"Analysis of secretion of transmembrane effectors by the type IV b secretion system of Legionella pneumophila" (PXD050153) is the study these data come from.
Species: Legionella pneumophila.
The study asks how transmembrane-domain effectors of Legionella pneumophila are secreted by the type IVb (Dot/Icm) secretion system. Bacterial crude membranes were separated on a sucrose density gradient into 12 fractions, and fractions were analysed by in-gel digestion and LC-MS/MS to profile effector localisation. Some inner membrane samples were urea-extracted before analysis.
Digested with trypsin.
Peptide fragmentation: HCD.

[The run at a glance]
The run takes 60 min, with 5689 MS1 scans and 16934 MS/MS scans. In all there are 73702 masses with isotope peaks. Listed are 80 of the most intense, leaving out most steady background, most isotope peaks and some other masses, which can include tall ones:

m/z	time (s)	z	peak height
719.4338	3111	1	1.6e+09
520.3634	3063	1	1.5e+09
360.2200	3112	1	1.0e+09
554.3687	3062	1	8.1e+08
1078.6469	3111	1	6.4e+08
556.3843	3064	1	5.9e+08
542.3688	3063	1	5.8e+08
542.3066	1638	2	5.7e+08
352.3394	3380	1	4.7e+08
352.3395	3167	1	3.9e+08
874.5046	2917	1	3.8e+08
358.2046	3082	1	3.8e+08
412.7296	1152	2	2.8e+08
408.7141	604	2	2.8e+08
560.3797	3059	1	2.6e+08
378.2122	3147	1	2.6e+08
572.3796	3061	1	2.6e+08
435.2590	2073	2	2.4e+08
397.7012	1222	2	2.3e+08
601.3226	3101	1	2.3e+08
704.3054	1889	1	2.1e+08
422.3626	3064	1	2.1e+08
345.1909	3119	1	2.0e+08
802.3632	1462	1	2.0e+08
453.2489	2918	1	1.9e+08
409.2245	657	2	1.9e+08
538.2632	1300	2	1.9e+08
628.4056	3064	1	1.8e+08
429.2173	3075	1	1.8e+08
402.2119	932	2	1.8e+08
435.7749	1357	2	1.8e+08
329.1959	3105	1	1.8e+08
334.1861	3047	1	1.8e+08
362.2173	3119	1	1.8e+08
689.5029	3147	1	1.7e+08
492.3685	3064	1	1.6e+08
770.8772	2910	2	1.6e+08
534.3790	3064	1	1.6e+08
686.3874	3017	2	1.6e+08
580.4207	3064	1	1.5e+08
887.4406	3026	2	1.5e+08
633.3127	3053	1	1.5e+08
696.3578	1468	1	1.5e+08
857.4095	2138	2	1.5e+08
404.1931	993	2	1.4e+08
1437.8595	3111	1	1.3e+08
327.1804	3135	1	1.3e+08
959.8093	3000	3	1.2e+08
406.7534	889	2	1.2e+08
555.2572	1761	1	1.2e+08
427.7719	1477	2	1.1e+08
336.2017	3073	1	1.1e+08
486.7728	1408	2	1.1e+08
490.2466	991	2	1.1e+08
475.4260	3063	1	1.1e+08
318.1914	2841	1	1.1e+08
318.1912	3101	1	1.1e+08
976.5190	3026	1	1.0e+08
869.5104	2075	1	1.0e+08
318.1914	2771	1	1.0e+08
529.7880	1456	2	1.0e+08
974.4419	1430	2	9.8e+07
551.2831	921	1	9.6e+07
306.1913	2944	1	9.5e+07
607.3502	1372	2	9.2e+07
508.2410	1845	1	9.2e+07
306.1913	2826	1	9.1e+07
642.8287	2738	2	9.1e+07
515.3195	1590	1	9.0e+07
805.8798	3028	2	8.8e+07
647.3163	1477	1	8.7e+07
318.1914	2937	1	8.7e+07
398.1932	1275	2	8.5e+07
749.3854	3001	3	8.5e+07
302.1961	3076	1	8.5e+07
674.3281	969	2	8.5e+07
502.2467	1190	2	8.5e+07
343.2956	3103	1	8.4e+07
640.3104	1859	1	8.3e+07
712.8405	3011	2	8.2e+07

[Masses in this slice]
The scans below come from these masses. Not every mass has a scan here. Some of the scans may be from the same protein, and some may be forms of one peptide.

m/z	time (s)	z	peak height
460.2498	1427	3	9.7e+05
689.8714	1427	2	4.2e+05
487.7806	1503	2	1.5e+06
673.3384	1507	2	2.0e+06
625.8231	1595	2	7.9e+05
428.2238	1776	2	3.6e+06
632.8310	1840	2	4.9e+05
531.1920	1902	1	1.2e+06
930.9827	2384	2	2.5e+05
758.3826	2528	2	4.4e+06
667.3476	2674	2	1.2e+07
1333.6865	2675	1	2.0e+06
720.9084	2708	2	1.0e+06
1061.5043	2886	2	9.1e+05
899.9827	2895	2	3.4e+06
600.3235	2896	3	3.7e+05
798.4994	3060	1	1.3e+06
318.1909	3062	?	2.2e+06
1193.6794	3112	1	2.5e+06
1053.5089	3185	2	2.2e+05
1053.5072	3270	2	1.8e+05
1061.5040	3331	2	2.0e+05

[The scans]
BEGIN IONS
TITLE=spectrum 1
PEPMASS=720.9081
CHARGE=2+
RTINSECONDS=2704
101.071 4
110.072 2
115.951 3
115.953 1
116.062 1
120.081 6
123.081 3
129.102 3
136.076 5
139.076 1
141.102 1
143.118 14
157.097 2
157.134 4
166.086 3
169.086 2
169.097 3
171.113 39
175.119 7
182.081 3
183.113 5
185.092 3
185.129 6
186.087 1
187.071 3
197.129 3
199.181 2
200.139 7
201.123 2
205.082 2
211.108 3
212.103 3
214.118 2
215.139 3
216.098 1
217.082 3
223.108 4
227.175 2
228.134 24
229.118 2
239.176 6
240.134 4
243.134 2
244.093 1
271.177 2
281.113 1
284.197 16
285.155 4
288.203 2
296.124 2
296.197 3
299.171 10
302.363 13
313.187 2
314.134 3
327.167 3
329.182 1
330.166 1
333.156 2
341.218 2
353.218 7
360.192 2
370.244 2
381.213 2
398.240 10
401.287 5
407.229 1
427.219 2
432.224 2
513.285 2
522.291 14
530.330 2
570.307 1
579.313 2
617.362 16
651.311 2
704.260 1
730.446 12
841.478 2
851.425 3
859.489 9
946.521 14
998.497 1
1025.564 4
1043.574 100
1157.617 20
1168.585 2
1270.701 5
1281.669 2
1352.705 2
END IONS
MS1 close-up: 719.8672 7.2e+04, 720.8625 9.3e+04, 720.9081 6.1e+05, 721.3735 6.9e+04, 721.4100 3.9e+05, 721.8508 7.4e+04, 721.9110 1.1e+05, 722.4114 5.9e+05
Peaks accounted for:
143.118: a2
157.097: int(PS-CO)
157.134: int(AL-CO)
171.113: b2
175.119: y1
183.113: int(IS-H2O)
185.092: int(PS)
185.129: int(AL)
199.181: int(LI-CO)
200.139: int(LN-CO)
201.123: int(IS)
212.103: int(NP)
215.139: int(EI-CO)
217.082: int(SE)
227.175: int(LI)
228.134: int(LN)
243.134: int(EI)
271.177: y2-NH3
284.197: b3
288.203: y2
296.124: int(PSE-H2O)
299.171: int(ALN)
314.134: int(PSE)
330.166: int(SEI)
370.244: a4
381.213: b4-NH3
398.240: b4
401.287: y3
427.219: int(PSEI)
513.285: y9-H2O²⁺
522.291: y9²⁺
530.330: y4
570.307: y10-H2O²⁺
579.313: y10²⁺
617.362: y5
730.446: y6
841.478: y7-H2O
859.489: y7
946.521: y8
1025.564: y9-H2O
1043.574: y9
1157.617: y10
1270.701: y11
Sequences that fit:
  VALNPSEISELIR | secure

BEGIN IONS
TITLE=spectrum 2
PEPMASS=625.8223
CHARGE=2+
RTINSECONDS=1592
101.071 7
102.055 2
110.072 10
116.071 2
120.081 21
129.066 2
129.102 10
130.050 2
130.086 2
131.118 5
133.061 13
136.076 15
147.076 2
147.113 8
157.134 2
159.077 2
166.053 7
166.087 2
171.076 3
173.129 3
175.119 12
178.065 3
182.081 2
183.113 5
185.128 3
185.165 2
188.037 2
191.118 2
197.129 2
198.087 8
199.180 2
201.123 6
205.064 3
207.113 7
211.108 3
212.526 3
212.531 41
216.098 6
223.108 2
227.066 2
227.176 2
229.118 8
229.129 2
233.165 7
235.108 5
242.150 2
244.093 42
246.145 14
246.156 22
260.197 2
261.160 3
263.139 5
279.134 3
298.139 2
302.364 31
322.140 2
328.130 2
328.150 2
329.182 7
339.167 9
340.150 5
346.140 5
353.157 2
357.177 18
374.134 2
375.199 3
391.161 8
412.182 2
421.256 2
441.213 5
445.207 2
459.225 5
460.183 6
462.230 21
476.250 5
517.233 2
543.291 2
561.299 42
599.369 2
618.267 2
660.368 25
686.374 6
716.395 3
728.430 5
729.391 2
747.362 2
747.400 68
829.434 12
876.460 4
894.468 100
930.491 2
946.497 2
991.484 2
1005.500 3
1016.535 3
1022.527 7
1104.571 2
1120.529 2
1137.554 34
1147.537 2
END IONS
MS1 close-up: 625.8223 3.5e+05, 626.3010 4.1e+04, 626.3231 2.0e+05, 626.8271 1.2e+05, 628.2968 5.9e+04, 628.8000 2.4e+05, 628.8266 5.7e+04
Peaks accounted for:
101.071: imm. Q
102.055: imm. E
120.081: imm. F
175.119: y1
201.123: a2
207.113: int(FS-CO)
211.108: b2-H2O
216.098: int(DQ-CO)
229.118: b2
229.129: y2-NH3
235.108: int(FS)
244.093: int(DQ)
246.156: y2
329.182: a3
339.167: b3-H2O
340.150: b3-NH3
357.177: b3
375.199: y3
391.161: int(DQF)
445.207: y4-NH3
462.230: y4
543.291: y5-H2O
561.299: y5
660.368: y6
729.391: y7-H2O
747.400: y7
894.468: y8
1022.527: y9
1120.529: y10-NH3
1137.554: y10
Sequences that fit:
  IDQFSVVSEAR | secure

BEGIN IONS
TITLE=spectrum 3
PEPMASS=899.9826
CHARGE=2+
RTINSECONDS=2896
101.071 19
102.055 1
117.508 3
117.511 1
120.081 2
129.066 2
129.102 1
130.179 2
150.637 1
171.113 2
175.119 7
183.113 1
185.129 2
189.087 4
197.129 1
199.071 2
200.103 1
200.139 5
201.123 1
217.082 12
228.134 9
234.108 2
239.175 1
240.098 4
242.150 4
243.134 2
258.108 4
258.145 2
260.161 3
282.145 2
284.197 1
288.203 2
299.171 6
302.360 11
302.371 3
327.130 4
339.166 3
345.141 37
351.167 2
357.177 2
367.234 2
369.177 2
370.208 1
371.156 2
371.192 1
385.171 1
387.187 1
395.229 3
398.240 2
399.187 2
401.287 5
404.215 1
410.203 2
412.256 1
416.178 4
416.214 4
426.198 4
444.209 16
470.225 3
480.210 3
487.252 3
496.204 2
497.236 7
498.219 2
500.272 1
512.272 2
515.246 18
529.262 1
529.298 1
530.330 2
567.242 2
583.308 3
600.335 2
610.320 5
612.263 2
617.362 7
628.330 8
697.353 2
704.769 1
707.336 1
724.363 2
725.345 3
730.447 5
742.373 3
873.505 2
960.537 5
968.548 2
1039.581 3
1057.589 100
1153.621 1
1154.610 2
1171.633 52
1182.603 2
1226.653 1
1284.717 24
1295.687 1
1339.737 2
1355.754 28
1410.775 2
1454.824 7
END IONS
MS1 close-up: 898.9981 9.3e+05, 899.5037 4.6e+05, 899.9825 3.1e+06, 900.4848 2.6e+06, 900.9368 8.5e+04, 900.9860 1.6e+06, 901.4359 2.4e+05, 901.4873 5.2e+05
Against scan 1, this peptide measures about 358.15 Da heavier. The peaks in common include scan 1's y1, y2, y3, y4, y5 and y6.
Peaks accounted for:
101.071: imm. Q
102.055: imm. E
171.113: int(VA)
175.119: y1
183.113: int(IS-H2O)
185.129: int(AL)
189.087: a2
199.071: b2-H2O
200.139: int(QV-CO)
201.123: int(IS)
217.082: b2
228.134: int(QV)
240.098: int(EQ-H2O)
243.134: int(EL)
258.108: int(EQ)
284.197: int(VAL)
288.203: y2
299.171: int(QVA)
327.130: b3-H2O
339.166: int(EQV-H2O)
345.141: b3
357.177: int(EQV)
398.240: int(VALN)
401.287: y3
412.256: int(QVAL)
416.214: a4
426.198: b4-H2O
444.209: b4
487.252: a5
497.236: b5-H2O
498.219: b5-NH3
515.246: b5
529.298: y9²⁺
530.330: y4
600.335: y5-NH3
610.320: b6-H2O
617.362: y5
628.330: b6
724.363: b7-H2O
725.345: b7-NH3
730.447: y6
742.373: b7
873.505: y7
960.537: y8
1039.581: y9-H2O
1057.589: y9
1153.621: y10-H2O
1154.610: y10-NH3
1171.633: y10
1182.603: b11
1284.717: y11
1355.754: y12
1454.824: y13
Sequences that fit:
  SEQVALNPSE(+14.02)ISELIR | probable

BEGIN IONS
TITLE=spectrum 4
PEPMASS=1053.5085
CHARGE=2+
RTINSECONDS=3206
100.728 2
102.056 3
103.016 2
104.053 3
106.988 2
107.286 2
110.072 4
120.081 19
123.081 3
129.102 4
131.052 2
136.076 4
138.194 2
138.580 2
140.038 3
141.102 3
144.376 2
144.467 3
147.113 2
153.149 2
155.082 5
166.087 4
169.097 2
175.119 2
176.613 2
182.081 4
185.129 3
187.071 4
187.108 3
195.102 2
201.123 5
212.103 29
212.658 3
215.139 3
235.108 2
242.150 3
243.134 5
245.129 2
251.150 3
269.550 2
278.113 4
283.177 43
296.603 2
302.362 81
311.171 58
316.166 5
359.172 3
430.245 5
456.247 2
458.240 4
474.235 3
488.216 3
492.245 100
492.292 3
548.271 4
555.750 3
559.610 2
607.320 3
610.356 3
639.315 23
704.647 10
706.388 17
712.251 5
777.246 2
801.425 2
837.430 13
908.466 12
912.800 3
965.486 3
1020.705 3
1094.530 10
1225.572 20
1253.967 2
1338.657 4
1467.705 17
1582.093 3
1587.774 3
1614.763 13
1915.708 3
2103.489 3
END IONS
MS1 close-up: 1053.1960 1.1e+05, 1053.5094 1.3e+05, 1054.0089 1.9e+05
Peaks accounted for:
102.056: imm. E
104.053: imm. M
110.072: imm. H
120.081: imm. F
136.076: imm. Y
155.082: int(PG)
182.081: y1
185.129: int(LA)
187.071: int(AD)
212.103: int(PGG)
215.139: int(IE-CO)
242.150: int(GLA)
243.134: int(IE)
245.129: int(FP)
251.150: b2
311.171: int(PGGV)
359.172: int(VMAG)
492.245: y5
492.292: b5
607.320: b6
639.315: y6
706.388: b7
837.430: b8
908.466: b9
965.486: b10
1094.530: b11
1225.572: b12
1338.657: b13
1467.705: b14
1614.763: b15
Sequences that fit:
  LHGLADVMAGEMIEFPGGVY | secure

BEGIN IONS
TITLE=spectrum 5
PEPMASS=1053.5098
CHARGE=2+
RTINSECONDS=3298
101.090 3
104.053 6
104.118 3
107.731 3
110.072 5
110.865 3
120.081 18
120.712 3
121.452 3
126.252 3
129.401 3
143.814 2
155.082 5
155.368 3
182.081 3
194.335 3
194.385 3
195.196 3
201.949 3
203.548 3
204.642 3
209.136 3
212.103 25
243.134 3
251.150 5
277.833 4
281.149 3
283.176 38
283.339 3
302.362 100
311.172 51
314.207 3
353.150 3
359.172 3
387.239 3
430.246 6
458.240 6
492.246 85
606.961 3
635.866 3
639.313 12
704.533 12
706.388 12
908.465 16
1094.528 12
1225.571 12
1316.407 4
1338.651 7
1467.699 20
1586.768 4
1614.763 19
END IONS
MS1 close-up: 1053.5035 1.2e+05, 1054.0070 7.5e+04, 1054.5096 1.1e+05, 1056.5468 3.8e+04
Same precursor as scan 4, but 2 min later. Shared peaks include scan 4's b11, b12, b13, b14, b15, y1, y5 and y6.
Peaks accounted for:
104.053: imm. M
110.072: imm. H
120.081: imm. F
155.082: int(PG)
182.081: y1
212.103: int(PGG)
243.134: int(IE)
251.150: b2
281.149: y2
311.172: int(PGGV)
359.172: int(VMAG)
492.246: y5
639.313: y6
706.388: b7
908.465: b9
1094.528: b11
1225.571: b12
1338.651: b13
1467.699: b14
1586.768: a15
1614.763: b15
Sequences that fit:
  LHGLADVMAGEMIEFPGGVY | secure

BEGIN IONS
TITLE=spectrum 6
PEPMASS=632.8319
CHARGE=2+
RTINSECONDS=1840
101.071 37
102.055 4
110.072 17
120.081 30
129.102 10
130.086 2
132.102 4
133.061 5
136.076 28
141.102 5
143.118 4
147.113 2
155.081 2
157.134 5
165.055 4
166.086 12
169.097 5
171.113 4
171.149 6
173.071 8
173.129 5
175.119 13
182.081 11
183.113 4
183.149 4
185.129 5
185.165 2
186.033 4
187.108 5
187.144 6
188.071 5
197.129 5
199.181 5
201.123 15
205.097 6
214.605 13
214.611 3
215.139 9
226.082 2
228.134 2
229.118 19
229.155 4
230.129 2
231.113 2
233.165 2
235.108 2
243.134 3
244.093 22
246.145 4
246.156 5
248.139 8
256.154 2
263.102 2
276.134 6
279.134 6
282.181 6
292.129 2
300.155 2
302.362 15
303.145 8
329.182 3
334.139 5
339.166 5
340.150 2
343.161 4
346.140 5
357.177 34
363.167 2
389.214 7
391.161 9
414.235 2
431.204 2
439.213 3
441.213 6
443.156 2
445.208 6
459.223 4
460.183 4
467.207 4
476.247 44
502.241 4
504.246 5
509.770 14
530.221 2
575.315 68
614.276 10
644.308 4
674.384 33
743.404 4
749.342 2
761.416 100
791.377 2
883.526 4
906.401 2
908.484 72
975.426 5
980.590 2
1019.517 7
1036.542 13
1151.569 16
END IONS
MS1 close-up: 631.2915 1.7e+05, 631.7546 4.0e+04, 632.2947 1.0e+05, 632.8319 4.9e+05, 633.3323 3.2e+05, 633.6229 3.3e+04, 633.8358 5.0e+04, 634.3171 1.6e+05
Compared with scan 2, the neutral mass is about 14.02 Da heavier. Recurring here: scan 2's b2, b3, y1 and y2. Moved by the same mass: scan 2's y3 to 389.214, y4 to 476.247, y5 to 575.315, y6 to 674.384, y7 to 761.416.
Peaks accounted for:
101.071: imm. Q
120.081: imm. F
169.097: int(SV-H2O)
175.119: y1
187.108: int(SV)
201.123: a2
229.118: b2
235.108: int(FS)
244.093: int(DQ)
246.156: y2
248.139: int(QF-CO)
276.134: int(QF)
329.182: a3
339.166: b3-H2O
340.150: b3-NH3
357.177: b3
363.167: int(QFS)
389.214: y3
391.161: int(DQF)
459.223: y4-NH3
476.247: y4
504.246: b4
509.770: y9-H2O²⁺
575.315: y5
674.384: y6
743.404: y7-H2O
761.416: y7
908.484: y8
1036.542: y9
1151.569: y10
Sequences that fit:
  IDQFSVVSE(+14.02)AR | probable

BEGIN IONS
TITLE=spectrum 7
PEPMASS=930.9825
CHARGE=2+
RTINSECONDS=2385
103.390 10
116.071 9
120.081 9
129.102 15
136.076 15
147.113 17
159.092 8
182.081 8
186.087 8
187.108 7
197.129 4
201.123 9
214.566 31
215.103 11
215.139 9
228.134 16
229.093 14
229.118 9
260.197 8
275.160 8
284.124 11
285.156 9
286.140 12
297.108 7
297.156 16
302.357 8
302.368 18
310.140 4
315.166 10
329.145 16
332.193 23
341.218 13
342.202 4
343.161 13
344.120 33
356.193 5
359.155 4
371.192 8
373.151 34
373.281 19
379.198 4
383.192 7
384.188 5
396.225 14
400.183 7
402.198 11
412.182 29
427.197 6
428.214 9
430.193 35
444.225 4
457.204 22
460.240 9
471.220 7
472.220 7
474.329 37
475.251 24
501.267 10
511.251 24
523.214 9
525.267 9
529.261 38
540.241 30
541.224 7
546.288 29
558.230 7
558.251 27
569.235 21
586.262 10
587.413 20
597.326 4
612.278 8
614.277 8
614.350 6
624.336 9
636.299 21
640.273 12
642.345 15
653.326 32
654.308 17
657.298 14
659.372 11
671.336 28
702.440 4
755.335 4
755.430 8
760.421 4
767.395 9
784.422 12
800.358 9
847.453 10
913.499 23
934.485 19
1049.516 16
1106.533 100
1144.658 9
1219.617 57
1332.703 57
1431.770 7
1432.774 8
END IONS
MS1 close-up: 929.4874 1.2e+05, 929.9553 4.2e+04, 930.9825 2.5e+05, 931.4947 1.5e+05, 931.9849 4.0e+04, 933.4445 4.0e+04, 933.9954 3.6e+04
Peaks accounted for:
129.102: y1-H2O
147.113: y1
228.134: int(VGA)
284.124: b3-H2O
286.140: int(LGD)
315.166: y3-NH3
329.145: int(E(+14.02)GQ)
332.193: y3
341.218: int(GAVI)
359.155: b4
400.183: int(AE(+14.02)GQ)
402.198: a5
412.182: b5-H2O
430.193: b5
475.251: y4
501.267: a6
511.251: b6-H2O
529.261: b6
546.288: y5
614.350: a7
624.336: b7-H2O
642.345: b7
659.372: y6
755.430: b8
760.421: y7
847.453: y8
934.485: y9
1049.516: y10
1106.533: y11
1219.617: y12
1332.703: y13
1431.770: y14
1432.774: y14 M+1
Sequences that fit:
  DSVGAVILGDSSTLAE(+14.02)GQK | probable

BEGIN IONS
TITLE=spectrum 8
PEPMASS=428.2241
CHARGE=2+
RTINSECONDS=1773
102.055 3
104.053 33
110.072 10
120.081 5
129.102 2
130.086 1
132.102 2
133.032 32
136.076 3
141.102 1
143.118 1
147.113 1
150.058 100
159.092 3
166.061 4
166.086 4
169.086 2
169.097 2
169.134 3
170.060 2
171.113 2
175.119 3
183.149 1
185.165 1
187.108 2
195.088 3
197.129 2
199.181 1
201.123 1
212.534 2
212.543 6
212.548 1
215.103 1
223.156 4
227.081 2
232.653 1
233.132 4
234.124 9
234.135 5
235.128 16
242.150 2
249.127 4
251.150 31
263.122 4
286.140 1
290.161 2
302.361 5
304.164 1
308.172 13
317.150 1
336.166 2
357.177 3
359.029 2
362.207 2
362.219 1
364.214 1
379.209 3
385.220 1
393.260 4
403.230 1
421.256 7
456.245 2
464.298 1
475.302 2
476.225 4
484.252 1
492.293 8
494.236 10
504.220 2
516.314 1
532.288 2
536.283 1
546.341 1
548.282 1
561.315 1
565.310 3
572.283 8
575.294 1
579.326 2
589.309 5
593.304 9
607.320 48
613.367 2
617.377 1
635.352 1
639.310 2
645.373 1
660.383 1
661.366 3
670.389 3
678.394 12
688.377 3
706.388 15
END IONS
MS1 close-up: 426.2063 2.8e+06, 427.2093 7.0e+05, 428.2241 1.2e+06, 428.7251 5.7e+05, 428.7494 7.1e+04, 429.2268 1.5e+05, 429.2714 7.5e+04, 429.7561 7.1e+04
Against scan 4, this peptide measures about 1250.57 Da lighter. Recurring here: scan 4's b2, b5, b6 and b7.
Peaks accounted for:
104.053: imm. M
110.072: imm. H
143.118: int(GL-CO)
150.058: y1
171.113: int(GL)
187.108: int(DV-CO)
195.088: int(HG)
215.103: int(DV)
223.156: a2
242.150: int(GLA)
249.127: y2
251.150: b2
286.140: int(ADV)
290.161: b3-H2O
304.164: b6²⁺
308.172: b3
357.177: int(GLAD)
379.209: int(HGLA)
393.260: a4
421.256: b4
464.298: a5
492.293: b5
579.326: a6
589.309: b6-H2O
607.320: b6
678.394: a7
688.377: b7-H2O
706.388: b7
Sequences that fit:
  LHGLADVM | secure

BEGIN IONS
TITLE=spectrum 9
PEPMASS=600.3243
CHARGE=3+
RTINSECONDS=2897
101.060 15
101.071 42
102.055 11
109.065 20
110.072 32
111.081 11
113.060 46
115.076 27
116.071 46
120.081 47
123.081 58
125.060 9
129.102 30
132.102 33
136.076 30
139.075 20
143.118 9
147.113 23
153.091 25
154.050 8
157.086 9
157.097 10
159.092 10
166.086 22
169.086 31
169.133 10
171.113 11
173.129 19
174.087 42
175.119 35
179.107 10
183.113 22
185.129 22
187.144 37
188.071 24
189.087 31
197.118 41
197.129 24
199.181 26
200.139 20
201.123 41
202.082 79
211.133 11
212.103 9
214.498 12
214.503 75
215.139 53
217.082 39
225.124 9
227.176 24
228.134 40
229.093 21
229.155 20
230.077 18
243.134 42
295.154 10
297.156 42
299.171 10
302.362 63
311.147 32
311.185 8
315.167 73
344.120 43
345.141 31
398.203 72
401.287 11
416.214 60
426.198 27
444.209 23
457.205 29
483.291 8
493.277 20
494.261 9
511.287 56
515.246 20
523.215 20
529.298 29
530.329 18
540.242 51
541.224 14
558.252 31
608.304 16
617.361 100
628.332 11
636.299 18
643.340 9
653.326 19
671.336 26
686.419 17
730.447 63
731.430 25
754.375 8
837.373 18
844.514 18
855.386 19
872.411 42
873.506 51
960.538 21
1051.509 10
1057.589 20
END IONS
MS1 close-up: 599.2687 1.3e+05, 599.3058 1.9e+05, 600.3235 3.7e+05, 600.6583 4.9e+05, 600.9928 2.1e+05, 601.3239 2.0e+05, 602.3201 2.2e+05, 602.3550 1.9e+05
The same neutral mass as scan 3, in a different charge state and at about the same time. Shared peaks include scan 3's y3, y4, y5, y6, y7, y8, y9 and y9²⁺.
Peaks accounted for:
101.071: imm. Q
102.055: imm. E
175.119: y1
189.087: a2
217.082: b2
345.141: b3
401.287: y3
416.214: a4
426.198: b4-H2O
444.209: b4
515.246: b5
529.298: y9²⁺
530.329: y4
617.361: y5
628.332: b6
730.447: y6
873.506: y7
960.538: y8
1051.509: b10-H2O
1057.589: y9
Sequences that fit:
  SEQVALNPSE(+14.02)ISELIR | probable

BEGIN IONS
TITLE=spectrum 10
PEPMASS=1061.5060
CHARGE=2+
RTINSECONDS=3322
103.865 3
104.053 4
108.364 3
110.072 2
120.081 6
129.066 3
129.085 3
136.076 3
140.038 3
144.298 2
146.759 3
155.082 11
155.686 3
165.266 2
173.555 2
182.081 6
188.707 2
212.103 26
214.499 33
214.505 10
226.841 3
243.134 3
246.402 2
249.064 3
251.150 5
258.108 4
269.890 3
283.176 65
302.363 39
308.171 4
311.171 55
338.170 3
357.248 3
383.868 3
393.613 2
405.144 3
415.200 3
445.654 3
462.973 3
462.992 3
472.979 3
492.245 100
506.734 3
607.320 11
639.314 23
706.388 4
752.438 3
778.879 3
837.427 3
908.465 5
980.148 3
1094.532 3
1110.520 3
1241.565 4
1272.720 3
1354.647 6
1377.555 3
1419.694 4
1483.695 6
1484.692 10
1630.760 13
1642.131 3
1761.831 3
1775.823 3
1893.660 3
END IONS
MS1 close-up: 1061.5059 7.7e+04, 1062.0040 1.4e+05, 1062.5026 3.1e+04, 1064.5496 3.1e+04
Compared with scan 5, this peptide measures about 15.99 Da heavier. Recurring here: that scan's b2, b7, b9, b11, y1, y5 and y6. Shifted by that mass: that scan's b12 to 1241.565, b13 to 1354.647, b14 to 1483.695, b15 to 1630.760.
Peaks accounted for:
104.053: imm. M
110.072: imm. H
120.081: imm. F
136.076: imm. Y
182.081: y1
212.103: int(PGG)
251.150: b2
258.108: int(AGE)
308.171: b3
311.171: int(PGGV)
338.170: y3
405.144: int(AGEM(+15.99))
492.245: y5
607.320: b6
639.314: y6
706.388: b7
837.427: b8
908.465: b9
1094.532: b11
1241.565: b12
1354.647: b13
1419.694: b14-CH4SO
1483.695: b14
1484.692: b14 M+1
1630.760: b15
Sequences that fit:
  LHGLADVMAGEM(+15.99)IEFPGGVY | secure

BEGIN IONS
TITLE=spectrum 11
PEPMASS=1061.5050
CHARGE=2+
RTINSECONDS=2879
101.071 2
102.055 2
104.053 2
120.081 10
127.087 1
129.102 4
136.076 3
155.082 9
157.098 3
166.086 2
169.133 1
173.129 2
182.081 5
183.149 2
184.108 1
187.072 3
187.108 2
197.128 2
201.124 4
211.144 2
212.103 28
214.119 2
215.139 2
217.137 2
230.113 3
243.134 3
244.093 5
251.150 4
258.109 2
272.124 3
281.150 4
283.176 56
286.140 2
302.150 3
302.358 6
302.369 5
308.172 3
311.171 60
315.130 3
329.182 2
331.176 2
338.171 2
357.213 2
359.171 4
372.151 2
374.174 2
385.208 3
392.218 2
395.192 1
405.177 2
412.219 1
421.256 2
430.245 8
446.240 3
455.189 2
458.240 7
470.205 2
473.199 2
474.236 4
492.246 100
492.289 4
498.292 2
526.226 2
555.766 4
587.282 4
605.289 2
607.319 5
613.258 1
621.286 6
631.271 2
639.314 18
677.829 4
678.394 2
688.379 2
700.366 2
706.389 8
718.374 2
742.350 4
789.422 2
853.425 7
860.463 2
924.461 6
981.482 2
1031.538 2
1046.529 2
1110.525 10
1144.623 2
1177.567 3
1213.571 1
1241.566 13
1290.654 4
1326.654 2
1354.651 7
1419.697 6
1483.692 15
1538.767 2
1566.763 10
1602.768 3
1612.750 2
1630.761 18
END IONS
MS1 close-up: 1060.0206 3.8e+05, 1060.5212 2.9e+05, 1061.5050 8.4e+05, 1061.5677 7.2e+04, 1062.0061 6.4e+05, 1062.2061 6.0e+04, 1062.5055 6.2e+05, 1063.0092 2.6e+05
Same precursor as scan 10, but 7 min earlier. A modification may sit on another residue here, which would move the fragments between the two sites. Recurring here: that scan's b12, b13, b14, b15, y1, y3, y5 and y6.
Peaks accounted for:
102.055: imm. E
104.053: imm. M
120.081: imm. F
127.087: int(PG-CO)
129.102: int(GV-CO)
136.076: imm. Y
155.082: int(PG)
157.098: int(GV)
182.081: y1
187.072: int(AD)
212.103: int(PGG)
214.119: int(GGV)
215.139: int(IE-CO)
243.134: int(IE)
251.150: b2
258.109: int(AGE)
281.150: y2
286.140: int(ADV)
302.150: int(FPG)
308.172: b3
311.171: int(PGGV)
338.171: y3
359.171: int(FPGG)
374.174: int(EMI)
395.192: y4
421.256: b4
492.246: y5
492.289: b5
555.766: b11²⁺
607.319: b6
621.286: b12²⁺
639.314: y6
677.829: b13²⁺
678.394: a7
688.379: b7-H2O
706.389: b7
742.350: b14²⁺
789.422: b8-CH4SO
853.425: b8
860.463: b9-CH4SO
924.461: b9
981.482: b10
1046.529: b11-CH4SO
1110.525: b11
1177.567: b12-CH4SO
1213.571: a12
1241.566: b12
1290.654: b13-CH4SO
1326.654: a13
1354.651: b13
1419.697: b14-CH4SO
1483.692: b14
1566.763: b15-CH4SO
1602.768: a15
1612.750: b15-H2O
1630.761: b15
Sequences that fit:
  LHGLADVM(+15.99)AGEMIEFPGGVY | secure

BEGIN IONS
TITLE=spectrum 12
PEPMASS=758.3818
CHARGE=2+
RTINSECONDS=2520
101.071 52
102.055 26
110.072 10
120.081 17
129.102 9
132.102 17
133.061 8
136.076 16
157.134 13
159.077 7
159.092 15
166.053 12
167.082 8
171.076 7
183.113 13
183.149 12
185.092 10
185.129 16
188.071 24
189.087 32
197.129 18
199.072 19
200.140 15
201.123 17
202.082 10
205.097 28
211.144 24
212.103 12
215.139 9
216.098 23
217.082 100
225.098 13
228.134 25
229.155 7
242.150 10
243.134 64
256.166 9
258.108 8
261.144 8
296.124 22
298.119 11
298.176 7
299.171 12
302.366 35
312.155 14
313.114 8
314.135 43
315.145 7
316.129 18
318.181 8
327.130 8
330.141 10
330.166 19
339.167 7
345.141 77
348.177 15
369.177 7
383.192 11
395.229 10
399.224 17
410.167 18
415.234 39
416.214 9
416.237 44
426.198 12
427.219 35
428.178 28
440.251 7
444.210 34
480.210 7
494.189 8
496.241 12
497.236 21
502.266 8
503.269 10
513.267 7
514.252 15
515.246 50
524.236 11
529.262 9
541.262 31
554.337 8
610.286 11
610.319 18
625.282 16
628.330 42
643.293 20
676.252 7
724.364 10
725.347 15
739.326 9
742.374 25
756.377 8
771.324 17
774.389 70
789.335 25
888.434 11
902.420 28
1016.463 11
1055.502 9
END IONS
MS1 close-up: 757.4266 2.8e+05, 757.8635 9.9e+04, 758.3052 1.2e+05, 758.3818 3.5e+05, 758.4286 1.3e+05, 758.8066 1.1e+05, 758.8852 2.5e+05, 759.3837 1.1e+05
Relative to scan 3, this peptide measures about 283.20 Da lighter. The peaks in common include that scan's b2, b3, b4, b5, b6 and b7. Moved by the same mass: that scan's y9 to 774.389 (y7 here), y10 to 888.434 (y8 here).
Peaks accounted for:
101.071: imm. Q
102.055: imm. E
132.102: y1
189.087: a2
199.072: b2-H2O
217.082: b2
243.134: y2-H2O
261.144: y2
296.124: int(PSE-H2O)
299.171: int(QVA)
314.135: int(PSE)
327.130: b3-H2O
330.166: y3-H2O
345.141: b3
348.177: y3
416.214: a4
426.198: b4-H2O
427.219: int(PSEI)
428.178: int(NPSE)
444.210: b4
497.236: b5-H2O
514.252: int(PSEIS)
515.246: b5
610.319: b6-H2O
628.330: b6
643.293: int(PSEISE)
724.364: b7-H2O
725.347: b7-NH3
742.374: b7
756.377: y7-H2O
774.389: y7
888.434: y8
1055.502: b10
Sequences that fit:
  SEQVALNPSEISEL | secure

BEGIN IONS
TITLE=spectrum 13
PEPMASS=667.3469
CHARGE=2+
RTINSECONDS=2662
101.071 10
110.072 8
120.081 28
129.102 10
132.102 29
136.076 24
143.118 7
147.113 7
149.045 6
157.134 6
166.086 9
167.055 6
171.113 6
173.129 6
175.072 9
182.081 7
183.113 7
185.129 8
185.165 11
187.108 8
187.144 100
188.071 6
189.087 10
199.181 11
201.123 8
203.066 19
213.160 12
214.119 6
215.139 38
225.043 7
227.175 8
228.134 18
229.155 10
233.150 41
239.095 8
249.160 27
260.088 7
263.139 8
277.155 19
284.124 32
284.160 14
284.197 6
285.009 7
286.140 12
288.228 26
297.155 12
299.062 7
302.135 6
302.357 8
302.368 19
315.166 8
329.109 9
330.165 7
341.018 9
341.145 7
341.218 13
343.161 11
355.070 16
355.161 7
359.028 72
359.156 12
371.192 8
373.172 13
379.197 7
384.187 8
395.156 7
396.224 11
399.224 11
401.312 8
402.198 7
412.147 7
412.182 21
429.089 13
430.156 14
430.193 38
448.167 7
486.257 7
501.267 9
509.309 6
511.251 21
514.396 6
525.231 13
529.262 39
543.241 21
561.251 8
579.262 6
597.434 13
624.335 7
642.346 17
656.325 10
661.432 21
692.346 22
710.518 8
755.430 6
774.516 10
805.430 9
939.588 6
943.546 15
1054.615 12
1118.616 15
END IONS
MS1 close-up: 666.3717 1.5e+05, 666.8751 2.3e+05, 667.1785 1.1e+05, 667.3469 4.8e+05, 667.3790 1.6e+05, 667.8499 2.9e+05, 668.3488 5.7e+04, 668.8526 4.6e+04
Against scan 7, the neutral mass is about 527.27 Da lighter. Recurring here: that scan's b4, b5, b6, b7 and b8. Shifted by that mass: that scan's y6 to 132.102 (y1 here), y7 to 233.150 (y2 here), y11 to 579.262 (y6 here), y12 to 692.346 (y7 here), y13 to 805.430 (y8 here).
Peaks accounted for:
132.102: y1
175.072: a2
203.066: b2
215.139: y2-H2O
228.134: int(VGA)
233.150: y2
260.088: int(GDS)
284.124: b3-H2O
284.197: int(AVI)
286.140: int(LGD)
302.135: b3
315.166: int(SVGA)
341.145: b4-H2O
341.218: int(GAVI)
359.156: b4
373.172: int(LGDS)
399.224: int(ILGD)
402.198: a5
412.182: b5-H2O
430.193: b5
501.267: a6
511.251: b6-H2O
529.262: b6
561.251: y6-H2O
579.262: y6
624.335: b7-H2O
642.346: b7
692.346: y7
755.430: b8
805.430: y8
Sequences that fit:
  DSVGAVILGDSSTL | secure

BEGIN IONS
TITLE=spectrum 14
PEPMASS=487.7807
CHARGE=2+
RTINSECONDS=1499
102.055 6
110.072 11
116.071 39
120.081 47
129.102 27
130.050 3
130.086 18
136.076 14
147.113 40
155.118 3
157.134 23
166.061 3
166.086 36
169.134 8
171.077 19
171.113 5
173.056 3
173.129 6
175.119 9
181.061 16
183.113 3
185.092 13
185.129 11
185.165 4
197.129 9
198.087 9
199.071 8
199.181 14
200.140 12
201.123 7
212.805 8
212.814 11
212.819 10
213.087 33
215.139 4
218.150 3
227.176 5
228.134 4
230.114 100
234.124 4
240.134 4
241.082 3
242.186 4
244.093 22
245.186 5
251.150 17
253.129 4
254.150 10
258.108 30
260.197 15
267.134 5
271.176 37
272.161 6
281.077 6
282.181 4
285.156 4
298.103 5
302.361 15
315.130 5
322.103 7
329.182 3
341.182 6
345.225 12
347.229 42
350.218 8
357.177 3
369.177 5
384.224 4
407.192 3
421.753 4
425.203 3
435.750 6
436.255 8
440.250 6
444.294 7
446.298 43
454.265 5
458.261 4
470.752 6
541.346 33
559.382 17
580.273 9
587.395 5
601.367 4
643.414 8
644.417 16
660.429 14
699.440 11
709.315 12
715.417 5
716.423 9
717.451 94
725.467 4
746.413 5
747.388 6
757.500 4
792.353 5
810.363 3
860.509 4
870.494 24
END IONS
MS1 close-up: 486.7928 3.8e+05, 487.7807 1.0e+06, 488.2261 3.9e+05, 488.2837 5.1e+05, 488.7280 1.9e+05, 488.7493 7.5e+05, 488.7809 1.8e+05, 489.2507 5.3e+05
Peaks accounted for:
129.102: y1-H2O
130.086: y1-NH3
147.113: y1
215.139: y4-NH3²⁺
230.114: a2
241.082: b2-NH3
242.186: y2-H2O
254.150: int(GTI-H2O)
258.108: b2
260.197: y2
272.161: int(GTI)
298.103: b3-NH3
315.130: b3
347.229: y3
421.753: y8-H2O²⁺
446.298: y4
559.382: y5
660.429: y6
699.440: y7-H2O
717.451: y7
860.509: y8
Sequences that fit:
  NE(+14.02)GTIVSLK | probable

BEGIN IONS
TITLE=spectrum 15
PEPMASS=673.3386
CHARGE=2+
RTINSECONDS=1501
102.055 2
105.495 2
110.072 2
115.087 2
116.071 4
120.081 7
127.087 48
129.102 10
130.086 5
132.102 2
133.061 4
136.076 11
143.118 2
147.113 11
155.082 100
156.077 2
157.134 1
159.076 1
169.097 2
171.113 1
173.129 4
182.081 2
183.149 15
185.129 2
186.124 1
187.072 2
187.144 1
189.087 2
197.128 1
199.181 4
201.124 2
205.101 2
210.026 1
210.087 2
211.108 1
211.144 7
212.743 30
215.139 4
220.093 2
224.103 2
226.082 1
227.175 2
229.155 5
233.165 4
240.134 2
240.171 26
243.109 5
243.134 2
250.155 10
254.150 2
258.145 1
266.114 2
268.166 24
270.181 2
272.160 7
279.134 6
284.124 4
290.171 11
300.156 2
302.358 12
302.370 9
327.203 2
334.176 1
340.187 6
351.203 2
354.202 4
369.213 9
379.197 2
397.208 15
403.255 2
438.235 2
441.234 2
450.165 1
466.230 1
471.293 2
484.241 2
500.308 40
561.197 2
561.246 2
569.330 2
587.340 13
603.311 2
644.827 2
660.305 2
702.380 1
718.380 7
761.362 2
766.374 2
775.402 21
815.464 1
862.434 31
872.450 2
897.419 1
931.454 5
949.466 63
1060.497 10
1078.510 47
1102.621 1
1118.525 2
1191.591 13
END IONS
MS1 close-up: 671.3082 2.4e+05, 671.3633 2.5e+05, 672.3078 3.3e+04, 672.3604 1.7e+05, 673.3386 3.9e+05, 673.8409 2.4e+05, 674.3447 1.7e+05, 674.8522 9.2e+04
Peaks accounted for: no ion series assigned
Sequences that fit: unknown

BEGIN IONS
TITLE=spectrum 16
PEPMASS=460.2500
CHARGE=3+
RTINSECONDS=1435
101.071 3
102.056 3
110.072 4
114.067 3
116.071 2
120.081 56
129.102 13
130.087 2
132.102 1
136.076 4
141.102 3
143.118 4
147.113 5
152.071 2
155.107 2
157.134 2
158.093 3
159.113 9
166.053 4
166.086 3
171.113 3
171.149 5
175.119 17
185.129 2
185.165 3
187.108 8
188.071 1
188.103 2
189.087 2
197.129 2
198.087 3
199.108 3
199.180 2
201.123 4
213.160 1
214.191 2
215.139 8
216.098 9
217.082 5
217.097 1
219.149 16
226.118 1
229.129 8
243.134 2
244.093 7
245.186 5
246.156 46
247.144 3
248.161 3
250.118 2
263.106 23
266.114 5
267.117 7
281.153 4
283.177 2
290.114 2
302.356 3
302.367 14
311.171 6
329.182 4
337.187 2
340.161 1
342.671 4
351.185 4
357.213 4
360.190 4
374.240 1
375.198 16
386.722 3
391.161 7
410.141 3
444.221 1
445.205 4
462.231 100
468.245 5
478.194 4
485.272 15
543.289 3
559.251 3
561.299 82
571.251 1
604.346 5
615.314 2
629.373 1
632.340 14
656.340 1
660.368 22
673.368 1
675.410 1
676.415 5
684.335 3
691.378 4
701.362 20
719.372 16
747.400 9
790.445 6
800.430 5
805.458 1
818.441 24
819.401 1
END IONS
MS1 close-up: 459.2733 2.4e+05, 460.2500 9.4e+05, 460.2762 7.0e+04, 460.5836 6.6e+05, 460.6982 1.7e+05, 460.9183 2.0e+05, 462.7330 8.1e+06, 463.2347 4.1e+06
Against scan 2, this peptide measures about 128.10 Da heavier. Recurring here: that scan's y1, y2, y3, y4, y5, y6 and y7. Moved by the same mass: that scan's b2 to 357.213 (b3 here), b3 to 485.272 (b4 here).
Peaks accounted for:
101.071: imm. Q
102.056: imm. E
120.081: imm. F
158.093: y1-NH3
159.113: int(SV-CO)
175.119: y1
187.108: int(SV)
188.103: y3²⁺
189.087: int(SE-CO)
214.191: a2
216.098: int(DQ-CO)
217.082: int(SE)
229.129: y2-NH3
244.093: int(DQ)
246.156: y2
281.153: y5²⁺
351.185: b6-H2O²⁺
357.213: b3
360.190: b6²⁺
375.198: y3
391.161: int(DQF)
444.221: y4-H2O
445.205: y4-NH3
462.231: y4
468.245: b4-NH3
478.194: int(DQFS)
485.272: b4
543.289: y5-H2O
561.299: y5
604.346: a5
615.314: b5-NH3
632.340: b5
660.368: y6
691.378: a6
701.362: b6-H2O
719.372: b6
747.400: y7
790.445: a7
800.430: b7-H2O
818.441: b7
Sequences that fit:
  KIDQFSVVSEAR | secure

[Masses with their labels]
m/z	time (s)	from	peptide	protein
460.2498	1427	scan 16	KIDQFSVVSEAR	atpA2
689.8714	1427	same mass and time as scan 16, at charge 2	KIDQFSVVSEAR	atpA2
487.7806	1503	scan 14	NE(+14.02)GTIVSLK	atpA2
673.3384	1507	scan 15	not assigned	-
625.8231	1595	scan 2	IDQFSVVSEAR	atpA2
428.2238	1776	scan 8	LHGLADVM	atpA2
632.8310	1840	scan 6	IDQFSVVSE(+14.02)AR	atpA2
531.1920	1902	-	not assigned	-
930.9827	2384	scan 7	DSVGAVILGDSSTLAE(+14.02)GQK	atpA2
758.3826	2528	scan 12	SEQVALNPSEISEL	atpA2
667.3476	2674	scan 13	DSVGAVILGDSSTL	atpA2
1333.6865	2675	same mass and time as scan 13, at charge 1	DSVGAVILGDSSTL	atpA2
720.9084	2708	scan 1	VALNPSEISELIR	atpA2
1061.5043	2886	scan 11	LHGLADVM(+15.99)AGEMIEFPGGVY	atpA2
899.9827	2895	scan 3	SEQVALNPSE(+14.02)ISELIR	atpA2
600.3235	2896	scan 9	SEQVALNPSE(+14.02)ISELIR	atpA2
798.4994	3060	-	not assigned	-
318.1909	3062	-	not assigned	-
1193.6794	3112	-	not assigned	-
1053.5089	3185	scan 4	LHGLADVMAGEMIEFPGGVY	atpA2
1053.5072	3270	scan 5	LHGLADVMAGEMIEFPGGVY	atpA2
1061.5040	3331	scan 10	LHGLADVMAGEM(+15.99)IEFPGGVY	atpA2

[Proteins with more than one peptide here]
- Scans 1, 2, 3, 4, 5, 6, 7, 8, 9, 10, 11, 12, 13, 14 and 16: 10 peptides of ATP synthase subunit alpha 2 (atpA2, Q5ZR99). These scans cover residues 2-17, 19-39, 45-64 and 73-91 of its 517 residues.